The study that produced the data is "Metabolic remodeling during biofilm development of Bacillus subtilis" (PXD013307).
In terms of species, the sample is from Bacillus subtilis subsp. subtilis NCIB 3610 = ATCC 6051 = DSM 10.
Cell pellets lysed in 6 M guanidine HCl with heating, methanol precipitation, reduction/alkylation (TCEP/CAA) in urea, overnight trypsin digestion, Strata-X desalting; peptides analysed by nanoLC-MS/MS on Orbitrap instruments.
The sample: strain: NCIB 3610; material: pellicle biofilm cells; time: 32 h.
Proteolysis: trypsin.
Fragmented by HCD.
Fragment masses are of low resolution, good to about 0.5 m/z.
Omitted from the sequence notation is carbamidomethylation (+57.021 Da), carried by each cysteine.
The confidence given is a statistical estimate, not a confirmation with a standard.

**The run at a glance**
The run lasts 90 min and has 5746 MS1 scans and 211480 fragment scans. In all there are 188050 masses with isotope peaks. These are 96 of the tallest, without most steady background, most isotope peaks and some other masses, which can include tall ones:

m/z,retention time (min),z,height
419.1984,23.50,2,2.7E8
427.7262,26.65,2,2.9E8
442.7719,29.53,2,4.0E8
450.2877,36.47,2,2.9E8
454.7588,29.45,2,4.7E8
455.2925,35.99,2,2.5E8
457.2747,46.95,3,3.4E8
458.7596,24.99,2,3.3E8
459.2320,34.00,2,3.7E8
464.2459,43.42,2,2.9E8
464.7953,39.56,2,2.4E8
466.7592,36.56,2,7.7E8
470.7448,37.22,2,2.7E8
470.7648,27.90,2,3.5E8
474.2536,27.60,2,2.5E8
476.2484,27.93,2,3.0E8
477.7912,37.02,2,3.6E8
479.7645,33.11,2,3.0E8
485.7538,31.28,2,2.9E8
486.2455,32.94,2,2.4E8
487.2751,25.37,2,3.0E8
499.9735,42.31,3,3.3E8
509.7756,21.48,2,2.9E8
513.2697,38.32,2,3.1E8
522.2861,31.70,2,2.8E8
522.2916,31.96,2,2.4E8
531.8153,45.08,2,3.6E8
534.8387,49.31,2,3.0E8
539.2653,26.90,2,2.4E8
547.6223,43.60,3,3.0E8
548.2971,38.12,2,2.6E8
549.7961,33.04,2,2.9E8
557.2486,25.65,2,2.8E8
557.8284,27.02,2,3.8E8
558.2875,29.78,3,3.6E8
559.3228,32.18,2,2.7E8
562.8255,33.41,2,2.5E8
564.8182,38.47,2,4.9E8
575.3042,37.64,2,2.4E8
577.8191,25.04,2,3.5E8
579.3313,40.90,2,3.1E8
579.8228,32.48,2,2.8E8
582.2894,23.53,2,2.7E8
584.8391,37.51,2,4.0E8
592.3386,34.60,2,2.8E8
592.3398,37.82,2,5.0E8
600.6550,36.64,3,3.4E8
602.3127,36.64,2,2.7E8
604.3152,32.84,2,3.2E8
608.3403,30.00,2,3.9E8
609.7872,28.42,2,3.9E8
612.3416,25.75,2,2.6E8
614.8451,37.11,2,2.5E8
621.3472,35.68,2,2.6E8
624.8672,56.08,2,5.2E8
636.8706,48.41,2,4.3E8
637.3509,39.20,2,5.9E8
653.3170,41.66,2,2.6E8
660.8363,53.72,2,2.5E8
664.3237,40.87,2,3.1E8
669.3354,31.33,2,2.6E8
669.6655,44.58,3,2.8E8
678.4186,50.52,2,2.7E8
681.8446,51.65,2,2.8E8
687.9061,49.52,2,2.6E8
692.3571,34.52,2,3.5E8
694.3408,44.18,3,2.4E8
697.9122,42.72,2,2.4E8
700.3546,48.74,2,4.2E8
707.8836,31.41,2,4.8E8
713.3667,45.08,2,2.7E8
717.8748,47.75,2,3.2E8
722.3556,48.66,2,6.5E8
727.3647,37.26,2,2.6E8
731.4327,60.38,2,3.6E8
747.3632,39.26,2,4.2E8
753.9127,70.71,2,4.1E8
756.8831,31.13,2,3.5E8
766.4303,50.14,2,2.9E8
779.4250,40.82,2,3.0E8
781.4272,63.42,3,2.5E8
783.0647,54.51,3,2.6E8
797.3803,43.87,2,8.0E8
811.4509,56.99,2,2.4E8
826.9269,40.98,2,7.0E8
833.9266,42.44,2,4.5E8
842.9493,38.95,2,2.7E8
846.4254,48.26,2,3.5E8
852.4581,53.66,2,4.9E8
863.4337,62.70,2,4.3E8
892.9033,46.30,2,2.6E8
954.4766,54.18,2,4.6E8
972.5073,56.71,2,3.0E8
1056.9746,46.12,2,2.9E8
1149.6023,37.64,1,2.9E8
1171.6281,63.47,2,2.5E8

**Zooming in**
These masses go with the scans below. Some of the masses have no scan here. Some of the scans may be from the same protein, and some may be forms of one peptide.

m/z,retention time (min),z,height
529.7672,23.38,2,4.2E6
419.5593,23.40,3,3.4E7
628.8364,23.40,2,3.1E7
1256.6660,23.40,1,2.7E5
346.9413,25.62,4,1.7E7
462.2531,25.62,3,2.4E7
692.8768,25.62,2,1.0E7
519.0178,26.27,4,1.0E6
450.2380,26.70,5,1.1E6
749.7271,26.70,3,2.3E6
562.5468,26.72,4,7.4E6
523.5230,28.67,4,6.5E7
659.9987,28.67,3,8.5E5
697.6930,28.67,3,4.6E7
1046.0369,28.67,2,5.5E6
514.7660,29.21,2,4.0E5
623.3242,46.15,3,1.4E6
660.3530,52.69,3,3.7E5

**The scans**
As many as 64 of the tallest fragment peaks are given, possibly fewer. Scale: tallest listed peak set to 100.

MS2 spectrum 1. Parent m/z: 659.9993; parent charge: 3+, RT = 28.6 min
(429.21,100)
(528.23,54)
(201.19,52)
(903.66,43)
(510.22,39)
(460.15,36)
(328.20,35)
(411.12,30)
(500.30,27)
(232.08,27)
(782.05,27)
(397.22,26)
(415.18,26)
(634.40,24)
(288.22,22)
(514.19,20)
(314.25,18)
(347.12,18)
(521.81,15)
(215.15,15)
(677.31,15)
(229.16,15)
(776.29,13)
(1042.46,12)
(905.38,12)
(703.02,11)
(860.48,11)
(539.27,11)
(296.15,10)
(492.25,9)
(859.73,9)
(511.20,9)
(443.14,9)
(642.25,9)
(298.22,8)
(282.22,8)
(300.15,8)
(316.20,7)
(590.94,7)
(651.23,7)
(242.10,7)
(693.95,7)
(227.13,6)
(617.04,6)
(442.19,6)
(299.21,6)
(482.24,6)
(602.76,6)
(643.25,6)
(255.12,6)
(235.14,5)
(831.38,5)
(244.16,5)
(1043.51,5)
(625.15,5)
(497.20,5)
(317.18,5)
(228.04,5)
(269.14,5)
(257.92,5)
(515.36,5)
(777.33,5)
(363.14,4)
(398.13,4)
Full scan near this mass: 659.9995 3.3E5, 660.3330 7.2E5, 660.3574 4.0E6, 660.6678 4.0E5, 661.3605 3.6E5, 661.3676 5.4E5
Leading candidate: ATSGVSAHPQHEVYPEIR (prob. 99%)
Fragment annotation:
* 528.23 = b11-H2O^2+
* 903.66 = y16^2+
* 460.15 = b10-H2O^2+ or b10-NH3^2+
* 232.08 = a3
* 782.05 = y13^2+
* 634.40 = y10^2+
* 288.22 = y2
* 514.19 = y4
* 521.81 = y8^2+ or y13^3+
* 677.31 = y5
* 776.29 = y6
* 1042.46 = y8
* 905.38 = y7
* 703.02 = y11^2+
* 859.73 = y15^2+
* 642.25 = b13-H2O^2+
* 651.23 = b13^2+
* 242.10 = b3-H2O
* 831.38 = y14^2+
* 1043.51 = y8 iso1
* 497.20 = y4-NH3
* 515.36 = y4 iso1
* 777.33 = y6 iso1

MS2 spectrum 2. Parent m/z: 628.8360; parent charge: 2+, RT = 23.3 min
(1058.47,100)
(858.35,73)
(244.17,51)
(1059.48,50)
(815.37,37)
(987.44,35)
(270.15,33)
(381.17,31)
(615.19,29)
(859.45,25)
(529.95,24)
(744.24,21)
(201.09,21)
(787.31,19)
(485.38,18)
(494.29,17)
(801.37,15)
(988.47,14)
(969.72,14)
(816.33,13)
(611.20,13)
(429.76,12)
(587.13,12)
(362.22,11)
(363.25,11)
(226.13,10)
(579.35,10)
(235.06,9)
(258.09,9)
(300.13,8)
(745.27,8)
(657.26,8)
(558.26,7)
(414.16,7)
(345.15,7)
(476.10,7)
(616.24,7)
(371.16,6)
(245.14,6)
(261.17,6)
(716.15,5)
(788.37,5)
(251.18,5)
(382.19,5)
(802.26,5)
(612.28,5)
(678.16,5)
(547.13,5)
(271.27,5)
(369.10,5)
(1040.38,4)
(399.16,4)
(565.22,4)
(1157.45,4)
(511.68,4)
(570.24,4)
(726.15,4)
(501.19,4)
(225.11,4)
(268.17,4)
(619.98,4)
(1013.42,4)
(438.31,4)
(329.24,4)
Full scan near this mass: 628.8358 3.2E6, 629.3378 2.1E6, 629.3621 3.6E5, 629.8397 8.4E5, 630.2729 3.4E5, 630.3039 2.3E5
Leading candidate: VVAEGGSYLHPK (prob. 99%)
Fragment annotation:
* 1058.47 = y10
* 858.35 = y8
* 244.17 = y2
* 1059.48 = y10 iso1
* 987.44 = y9
* 270.15 = b3
* 381.17 = y3
* 859.45 = y8 iso1
* 529.95 = y10^2+
* 744.24 = y6
* 485.38 = y9-H2O^2+
* 494.29 = y4
* 801.37 = y7
* 988.47 = y9 iso1
* 429.76 = y8^2+
* 226.13 = y2-H2O
* 579.35 = y11^2+
* 657.26 = y5
* 371.16 = a4
* 802.26 = y7 iso1
* 1040.38 = y10-H2O
* 399.16 = b4
* 1157.45 = y11
* 619.98 = parent-H2O^2+
* 1013.42 = b10
* 438.31 = b5-H2O

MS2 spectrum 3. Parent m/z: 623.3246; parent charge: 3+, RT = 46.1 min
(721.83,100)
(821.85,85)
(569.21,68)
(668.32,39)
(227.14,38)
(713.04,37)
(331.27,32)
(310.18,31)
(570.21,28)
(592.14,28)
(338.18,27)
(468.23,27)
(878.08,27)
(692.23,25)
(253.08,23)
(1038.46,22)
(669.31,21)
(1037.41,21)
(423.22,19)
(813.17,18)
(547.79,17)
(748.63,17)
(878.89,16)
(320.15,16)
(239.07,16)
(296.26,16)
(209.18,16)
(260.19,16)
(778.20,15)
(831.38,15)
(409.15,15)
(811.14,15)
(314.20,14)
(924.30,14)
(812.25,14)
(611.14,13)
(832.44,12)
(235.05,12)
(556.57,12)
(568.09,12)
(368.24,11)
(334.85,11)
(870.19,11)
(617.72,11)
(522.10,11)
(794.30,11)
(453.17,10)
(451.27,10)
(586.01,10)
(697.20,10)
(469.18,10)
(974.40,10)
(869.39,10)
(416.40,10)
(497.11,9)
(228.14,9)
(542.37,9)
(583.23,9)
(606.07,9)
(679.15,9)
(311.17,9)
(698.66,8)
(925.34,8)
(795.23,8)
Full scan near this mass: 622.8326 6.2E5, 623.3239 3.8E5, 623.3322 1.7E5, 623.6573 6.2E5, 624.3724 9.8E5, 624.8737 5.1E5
Leading candidate: ILSIHDDENYVTHALK (prob. 99%)
Fragment annotation:
* 721.83 = y12^2+
* 821.85 = y14^2+
* 569.21 = y5
* 668.32 = y6
* 227.14 = b2
* 331.27 = y3
* 570.21 = y5 iso1
* 468.23 = y4
* 878.08 = y15^2+
* 669.31 = y6 iso1
* 1037.41 = b9
* 260.19 = y2
* 831.38 = y7
* 334.85 = y6^2+
* 794.30 = b7
* 453.17 = b8-H2O^2+
* 469.18 = y4 iso1

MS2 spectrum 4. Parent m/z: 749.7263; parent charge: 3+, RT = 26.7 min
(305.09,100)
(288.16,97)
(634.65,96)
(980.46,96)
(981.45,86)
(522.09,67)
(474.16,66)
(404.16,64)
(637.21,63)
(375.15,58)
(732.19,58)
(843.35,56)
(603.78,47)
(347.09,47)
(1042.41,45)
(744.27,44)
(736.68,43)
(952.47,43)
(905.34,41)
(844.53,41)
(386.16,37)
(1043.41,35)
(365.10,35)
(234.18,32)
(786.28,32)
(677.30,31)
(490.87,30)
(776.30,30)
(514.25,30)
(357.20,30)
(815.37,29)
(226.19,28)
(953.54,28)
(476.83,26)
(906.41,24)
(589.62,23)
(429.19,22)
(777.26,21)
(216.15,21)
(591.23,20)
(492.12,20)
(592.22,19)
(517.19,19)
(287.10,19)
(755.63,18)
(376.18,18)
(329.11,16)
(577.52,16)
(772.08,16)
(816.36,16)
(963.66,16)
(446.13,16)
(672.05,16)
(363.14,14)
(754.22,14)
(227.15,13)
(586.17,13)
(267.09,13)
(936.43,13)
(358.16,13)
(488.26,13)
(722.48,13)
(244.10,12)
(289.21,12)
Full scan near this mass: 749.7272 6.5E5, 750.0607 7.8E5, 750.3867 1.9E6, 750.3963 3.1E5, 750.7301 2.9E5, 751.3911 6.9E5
Compared with scan 1, the neutral mass is about 269.18 Da heavier. Recurring here: that scan's y2, y4, y5, y6, y7, y8 and y10^2+. Shifted by that mass, divided by the ion's charge: that scan's b13^2+ to 786.28 (b15^2+ here).
Leading candidate: RLATSGVSAHPQHEVYPEIR (prob. 99%)
Fragment annotation:
* 288.16 = y2
* 634.65 = y10^2+
* 980.46 = b10 or b18^2+
* 843.35 = b9
* 603.78 = b12^2+
* 1042.41 = y8
* 736.68 = b14^2+
* 905.34 = y7
* 1043.41 = y8 iso1
* 786.28 = b15^2+
* 677.30 = y5
* 490.87 = b10^2+
* 776.30 = y6
* 514.25 = y4
* 815.37 = a9
* 906.41 = y7 iso1
* 672.05 = b13^2+
* 586.17 = b6

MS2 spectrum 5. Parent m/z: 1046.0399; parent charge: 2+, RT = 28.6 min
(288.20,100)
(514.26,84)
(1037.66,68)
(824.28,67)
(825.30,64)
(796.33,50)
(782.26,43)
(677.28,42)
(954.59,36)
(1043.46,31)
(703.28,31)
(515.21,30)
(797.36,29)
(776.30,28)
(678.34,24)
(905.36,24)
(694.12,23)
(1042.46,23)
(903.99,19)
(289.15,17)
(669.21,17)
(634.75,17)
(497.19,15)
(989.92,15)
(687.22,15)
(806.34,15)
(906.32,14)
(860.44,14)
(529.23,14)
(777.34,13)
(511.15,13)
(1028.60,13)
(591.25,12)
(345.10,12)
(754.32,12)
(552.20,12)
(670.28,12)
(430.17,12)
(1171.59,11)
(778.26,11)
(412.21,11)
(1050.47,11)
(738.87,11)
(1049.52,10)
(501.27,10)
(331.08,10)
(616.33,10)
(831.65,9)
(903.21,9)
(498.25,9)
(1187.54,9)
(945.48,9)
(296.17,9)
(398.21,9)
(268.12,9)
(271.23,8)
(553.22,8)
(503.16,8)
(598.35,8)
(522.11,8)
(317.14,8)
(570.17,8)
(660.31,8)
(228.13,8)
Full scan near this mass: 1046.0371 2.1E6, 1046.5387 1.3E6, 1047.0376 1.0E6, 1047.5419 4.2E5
Compared with scan 1, this peptide measures about 113.09 Da heavier. The two peak together, so the shorter may have broken off the longer in the ion source. The peaks in common include that scan's y2, y4, y5, y6, y7, y8, y11^2+ and y13^2+.
Leading candidate: LATSGVSAHPQHEVYPEIR (prob. 99%)
Fragment annotation:
* 288.20 = y2
* 514.26 = y4
* 824.28 = b9
* 782.26 = y13^2+
* 677.28 = y5
* 703.28 = y11^2+
* 515.21 = y4 iso1
* 776.30 = y6
* 678.34 = y5 iso1
* 905.36 = y7
* 1042.46 = y8
* 669.21 = b8-H2O
* 497.19 = y4-NH3
* 687.22 = b8
* 806.34 = b9-H2O
* 906.32 = y7 iso1
* 529.23 = b6
* 777.34 = y6 iso1
* 511.15 = b6-H2O
* 345.10 = a4
* 430.17 = b5
* 412.21 = b5-H2O
* 1049.52 = b11
* 501.27 = a6
* 616.33 = b7
* 268.12 = b3-H2O
* 660.31 = y5-NH3

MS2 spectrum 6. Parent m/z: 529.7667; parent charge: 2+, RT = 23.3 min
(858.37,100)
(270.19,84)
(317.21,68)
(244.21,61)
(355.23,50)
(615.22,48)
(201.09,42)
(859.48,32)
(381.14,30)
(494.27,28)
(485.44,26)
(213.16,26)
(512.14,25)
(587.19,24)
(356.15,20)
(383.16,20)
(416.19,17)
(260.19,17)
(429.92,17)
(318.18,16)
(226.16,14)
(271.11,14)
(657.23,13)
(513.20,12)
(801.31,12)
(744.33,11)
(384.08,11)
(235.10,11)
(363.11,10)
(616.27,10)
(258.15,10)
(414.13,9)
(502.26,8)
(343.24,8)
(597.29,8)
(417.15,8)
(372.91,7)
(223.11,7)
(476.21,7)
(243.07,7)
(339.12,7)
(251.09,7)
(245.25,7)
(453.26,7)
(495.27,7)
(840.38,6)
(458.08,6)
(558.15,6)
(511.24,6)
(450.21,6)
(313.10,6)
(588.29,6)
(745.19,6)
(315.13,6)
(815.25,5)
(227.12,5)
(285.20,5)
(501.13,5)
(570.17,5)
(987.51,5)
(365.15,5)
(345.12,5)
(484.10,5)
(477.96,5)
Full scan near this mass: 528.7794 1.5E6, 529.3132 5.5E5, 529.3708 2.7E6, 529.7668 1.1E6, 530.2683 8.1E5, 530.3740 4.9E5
Relative to scan 2, the neutral mass is about 198.14 Da lighter. The two peak together, so the shorter may have broken off the longer in the ion source. The peaks in common include scan 2's y3, y4, y5, y6, y7, y8, y8^2+ and y9. Moved by the same mass: that scan's b4 to 201.09 (b2 here), b10 to 815.25 (b8 here).
Leading candidate: AEGGSYLHPK (prob. 99%)
Fragment annotation:
* 858.37 = y8
* 244.21 = y2
* 201.09 = b2
* 859.48 = y8 iso1
* 381.14 = y3
* 494.27 = y4
* 429.92 = y8^2+
* 226.16 = y2-H2O
* 657.23 = y5
* 801.31 = y7
* 744.33 = y6
* 363.11 = y3-H2O
* 258.15 = b3
* 476.21 = y4-H2O
* 495.27 = y4 iso1
* 840.38 = y8-H2O
* 745.19 = y6 iso1
* 315.13 = b4
* 815.25 = b8
* 987.51 = y9

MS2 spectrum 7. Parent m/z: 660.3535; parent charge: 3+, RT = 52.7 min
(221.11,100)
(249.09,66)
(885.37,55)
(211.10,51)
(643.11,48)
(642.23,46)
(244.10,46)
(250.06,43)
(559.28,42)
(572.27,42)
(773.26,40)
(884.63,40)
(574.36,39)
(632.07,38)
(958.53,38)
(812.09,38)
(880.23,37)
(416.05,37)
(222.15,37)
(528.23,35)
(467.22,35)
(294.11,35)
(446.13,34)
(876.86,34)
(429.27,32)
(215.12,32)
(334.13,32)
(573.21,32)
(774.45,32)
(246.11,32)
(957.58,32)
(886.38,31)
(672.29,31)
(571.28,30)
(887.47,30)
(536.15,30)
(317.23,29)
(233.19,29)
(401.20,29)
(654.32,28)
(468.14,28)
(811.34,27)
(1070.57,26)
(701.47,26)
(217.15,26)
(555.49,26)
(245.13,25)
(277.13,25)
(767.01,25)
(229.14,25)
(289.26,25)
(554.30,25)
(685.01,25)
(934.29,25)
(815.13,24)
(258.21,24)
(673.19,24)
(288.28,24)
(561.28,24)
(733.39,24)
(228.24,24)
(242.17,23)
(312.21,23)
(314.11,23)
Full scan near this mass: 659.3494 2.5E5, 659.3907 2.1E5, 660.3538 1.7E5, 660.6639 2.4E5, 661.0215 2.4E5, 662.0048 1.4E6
Leading candidate: unidentified

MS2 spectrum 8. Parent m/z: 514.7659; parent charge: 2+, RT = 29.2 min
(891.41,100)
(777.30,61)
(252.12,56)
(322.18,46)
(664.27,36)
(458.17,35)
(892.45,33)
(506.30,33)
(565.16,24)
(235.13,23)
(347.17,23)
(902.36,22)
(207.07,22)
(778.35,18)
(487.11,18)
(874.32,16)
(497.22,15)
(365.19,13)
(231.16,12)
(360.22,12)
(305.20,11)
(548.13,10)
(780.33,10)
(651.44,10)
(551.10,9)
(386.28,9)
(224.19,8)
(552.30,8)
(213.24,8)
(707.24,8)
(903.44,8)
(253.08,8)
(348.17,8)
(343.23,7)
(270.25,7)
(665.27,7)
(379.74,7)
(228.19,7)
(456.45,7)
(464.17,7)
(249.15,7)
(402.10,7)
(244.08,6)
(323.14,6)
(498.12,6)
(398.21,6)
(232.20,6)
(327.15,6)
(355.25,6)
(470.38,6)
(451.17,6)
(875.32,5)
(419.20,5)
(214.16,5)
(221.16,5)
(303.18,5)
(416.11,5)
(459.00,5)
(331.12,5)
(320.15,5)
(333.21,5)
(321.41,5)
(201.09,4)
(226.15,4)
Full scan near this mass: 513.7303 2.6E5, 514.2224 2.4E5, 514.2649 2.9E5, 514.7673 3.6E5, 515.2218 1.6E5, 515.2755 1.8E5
Leading candidate: HNLVNEFR (prob. 99%)
Fragment annotation:
* 891.41 = y7
* 777.30 = y6
* 252.12 = b2
* 322.18 = y2
* 664.27 = y5
* 892.45 = y7 iso1
* 565.16 = y4
* 235.13 = b2-NH3
* 347.17 = b3-H2O
* 778.35 = y6 iso1
* 874.32 = y7-NH3
* 365.19 = b3
* 305.20 = y2-NH3
* 548.13 = y4-NH3
* 707.24 = b6
* 665.27 = y5 iso1
* 464.17 = b4
* 451.17 = y3
* 875.32 = y7-NH3 iso1

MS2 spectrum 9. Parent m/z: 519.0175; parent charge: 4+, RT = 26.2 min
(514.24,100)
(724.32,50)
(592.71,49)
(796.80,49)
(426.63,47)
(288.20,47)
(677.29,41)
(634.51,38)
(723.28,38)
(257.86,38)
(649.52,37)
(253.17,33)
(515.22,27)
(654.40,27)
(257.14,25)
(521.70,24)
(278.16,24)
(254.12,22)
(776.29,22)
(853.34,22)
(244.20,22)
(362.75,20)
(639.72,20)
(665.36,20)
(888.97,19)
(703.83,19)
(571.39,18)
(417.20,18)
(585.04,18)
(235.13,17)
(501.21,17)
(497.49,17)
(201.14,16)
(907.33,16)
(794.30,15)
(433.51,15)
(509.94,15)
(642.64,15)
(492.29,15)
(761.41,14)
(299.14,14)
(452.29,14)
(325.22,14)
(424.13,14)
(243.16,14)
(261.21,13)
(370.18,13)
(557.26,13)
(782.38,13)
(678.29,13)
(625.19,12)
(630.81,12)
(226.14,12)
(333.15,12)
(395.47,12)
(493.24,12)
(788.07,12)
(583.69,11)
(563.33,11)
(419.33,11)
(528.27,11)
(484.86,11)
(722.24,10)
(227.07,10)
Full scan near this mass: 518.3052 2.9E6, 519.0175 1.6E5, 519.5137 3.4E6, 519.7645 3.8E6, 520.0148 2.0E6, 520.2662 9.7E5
Leading candidate: LAT(-h2o)SGVSAHPQHEVYPEIR (prob. 50%); or LATS(-h2o)GVSAHPQHEVYPEIR (prob. 35%)
Fragment annotation, taking the likeliest candidate:
* 514.24 = y4
* 288.20 = y2
* 677.29 = y5
* 634.51 = y10^2+
* 257.86 = y4^2+
* 649.52 = b13^2+
* 515.22 = y4 iso1
* 521.70 = y13^3+ or y8^2+
* 776.29 = y6
* 417.20 = y3
* 585.04 = b12^2+
* 452.29 = b10^2+
* 678.29 = y5 iso1

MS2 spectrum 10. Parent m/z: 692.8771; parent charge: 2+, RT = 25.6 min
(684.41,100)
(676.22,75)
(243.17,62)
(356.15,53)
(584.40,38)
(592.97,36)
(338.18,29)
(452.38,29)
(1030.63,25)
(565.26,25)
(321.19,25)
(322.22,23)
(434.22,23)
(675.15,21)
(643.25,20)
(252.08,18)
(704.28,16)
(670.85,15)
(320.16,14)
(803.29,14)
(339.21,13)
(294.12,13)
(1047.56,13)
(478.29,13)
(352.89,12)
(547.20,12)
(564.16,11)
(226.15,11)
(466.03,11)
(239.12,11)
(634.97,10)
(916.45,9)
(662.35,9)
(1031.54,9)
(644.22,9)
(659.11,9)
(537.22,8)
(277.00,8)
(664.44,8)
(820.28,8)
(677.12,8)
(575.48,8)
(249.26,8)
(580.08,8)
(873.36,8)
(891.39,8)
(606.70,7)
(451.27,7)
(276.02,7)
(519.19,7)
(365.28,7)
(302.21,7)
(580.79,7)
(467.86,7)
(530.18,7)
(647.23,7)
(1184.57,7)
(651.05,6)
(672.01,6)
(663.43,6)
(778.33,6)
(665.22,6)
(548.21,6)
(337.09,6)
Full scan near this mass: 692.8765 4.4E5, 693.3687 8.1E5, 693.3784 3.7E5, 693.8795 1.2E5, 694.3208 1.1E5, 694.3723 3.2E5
Leading candidate: VTHNLVNEFRR (prob. 99%)
Fragment annotation:
* 592.97 = y9^2+
* 338.18 = b3
* 565.26 = b5
* 321.19 = b3-NH3
* 434.22 = b4-H2O
* 643.25 = y10^2+
* 320.16 = b3-H2O
* 1047.56 = y8
* 478.29 = y3
* 547.20 = b5-H2O
* 916.45 = y7-NH3
* 664.44 = b6
* 1184.57 = y9
* 778.33 = b7

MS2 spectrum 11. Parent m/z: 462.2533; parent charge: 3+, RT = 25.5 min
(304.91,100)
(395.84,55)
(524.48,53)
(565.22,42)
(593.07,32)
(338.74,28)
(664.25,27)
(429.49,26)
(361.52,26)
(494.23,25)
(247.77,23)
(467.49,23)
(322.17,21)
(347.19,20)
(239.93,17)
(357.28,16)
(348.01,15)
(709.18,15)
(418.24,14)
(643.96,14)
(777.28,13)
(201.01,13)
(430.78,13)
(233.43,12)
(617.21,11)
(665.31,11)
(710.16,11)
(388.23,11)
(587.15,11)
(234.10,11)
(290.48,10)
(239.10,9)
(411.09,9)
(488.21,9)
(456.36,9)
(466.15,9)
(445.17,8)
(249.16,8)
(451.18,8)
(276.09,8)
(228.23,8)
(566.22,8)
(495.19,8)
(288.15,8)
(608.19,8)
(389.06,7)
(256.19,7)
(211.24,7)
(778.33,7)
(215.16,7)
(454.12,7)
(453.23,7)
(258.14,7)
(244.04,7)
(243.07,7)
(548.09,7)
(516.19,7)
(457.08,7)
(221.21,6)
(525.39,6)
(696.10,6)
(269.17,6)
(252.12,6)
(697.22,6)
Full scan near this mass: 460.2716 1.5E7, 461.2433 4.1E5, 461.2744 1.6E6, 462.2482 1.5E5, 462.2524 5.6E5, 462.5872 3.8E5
Same neutral mass as scan 10, at another charge and at about the same time. Shared peaks include that scan's b5, b6 and y9^2+.
Leading candidate: VTHNLVNEFRR (prob. 98%)
Fragment annotation:
* 395.84 = y9^3+
* 524.48 = y8^2+
* 565.22 = b5
* 593.07 = y9^2+
* 664.25 = b6
* 467.49 = y7^2+
* 201.01 = b2
* 665.31 = b6 iso1
* 411.09 = y6^2+
* 456.36 = parent-H2O^3+
* 566.22 = b5 iso1
* 454.12 = b8^2+

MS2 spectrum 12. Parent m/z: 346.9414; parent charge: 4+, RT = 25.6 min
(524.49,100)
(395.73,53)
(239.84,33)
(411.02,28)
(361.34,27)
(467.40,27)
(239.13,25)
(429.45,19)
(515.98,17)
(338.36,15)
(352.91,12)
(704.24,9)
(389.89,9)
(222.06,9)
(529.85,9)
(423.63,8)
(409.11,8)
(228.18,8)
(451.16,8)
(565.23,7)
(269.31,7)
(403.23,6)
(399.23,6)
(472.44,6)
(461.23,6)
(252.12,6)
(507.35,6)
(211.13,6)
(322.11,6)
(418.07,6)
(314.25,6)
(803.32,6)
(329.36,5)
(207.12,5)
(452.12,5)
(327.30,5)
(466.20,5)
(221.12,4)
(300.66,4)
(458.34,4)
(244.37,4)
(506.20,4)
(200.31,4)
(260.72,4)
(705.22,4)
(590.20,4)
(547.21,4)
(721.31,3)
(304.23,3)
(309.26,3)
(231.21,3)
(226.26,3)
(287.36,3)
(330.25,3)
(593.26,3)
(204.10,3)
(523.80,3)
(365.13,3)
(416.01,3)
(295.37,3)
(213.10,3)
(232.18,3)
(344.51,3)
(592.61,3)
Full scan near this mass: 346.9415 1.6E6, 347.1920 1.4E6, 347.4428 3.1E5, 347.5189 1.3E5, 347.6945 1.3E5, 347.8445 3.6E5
The same neutral mass as scan 11, at another charge and at about the same time. Recurring here: that scan's b5, y6^2+, y7^2+, y8^2+ and y9^3+.
Leading candidate: VTHNLVNEFRR (prob. 99%)
Fragment annotation:
* 524.49 = y8^2+
* 395.73 = y9^3+
* 239.84 = y3^2+
* 411.02 = y6^2+
* 361.34 = y5^2+
* 467.40 = y7^2+
* 429.45 = y10^3+
* 338.36 = b3
* 389.89 = b7^2+
* 565.23 = b5
* 721.31 = y5

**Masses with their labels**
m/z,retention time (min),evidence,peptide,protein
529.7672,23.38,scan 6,AEGGSYLHPK,degU
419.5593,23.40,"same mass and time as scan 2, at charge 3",VVAEGGSYLHPK,degU
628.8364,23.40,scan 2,VVAEGGSYLHPK,degU
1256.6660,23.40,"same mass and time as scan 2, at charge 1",VVAEGGSYLHPK,degU
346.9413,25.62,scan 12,VTHNLVNEFRR,degU
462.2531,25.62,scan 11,VTHNLVNEFRR,degU
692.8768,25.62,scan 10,VTHNLVNEFRR,degU
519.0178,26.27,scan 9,LAT(-h2o)SGVSAHPQHEVYPEIR (site uncertain),degU
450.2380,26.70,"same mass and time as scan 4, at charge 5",RLATSGVSAHPQHEVYPEIR,degU
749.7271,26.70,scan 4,RLATSGVSAHPQHEVYPEIR,degU
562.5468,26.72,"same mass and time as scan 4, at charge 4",RLATSGVSAHPQHEVYPEIR,degU
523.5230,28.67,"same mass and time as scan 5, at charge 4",LATSGVSAHPQHEVYPEIR,degU
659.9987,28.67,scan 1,ATSGVSAHPQHEVYPEIR,degU
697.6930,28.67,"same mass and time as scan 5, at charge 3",LATSGVSAHPQHEVYPEIR,degU
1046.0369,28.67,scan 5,LATSGVSAHPQHEVYPEIR,degU
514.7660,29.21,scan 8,HNLVNEFR,degU
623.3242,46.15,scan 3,ILSIHDDENYVTHALK,degU
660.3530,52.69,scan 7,unassigned,-

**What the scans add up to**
- Scans 1, 2, 3, 4, 5, 6, 8, 9, 10, 11 and 12: 8 peptides of Transcriptional regulatory protein DegU (degU, P13800). These scans cover residues 82-97 and 119-160 of its 229 residues.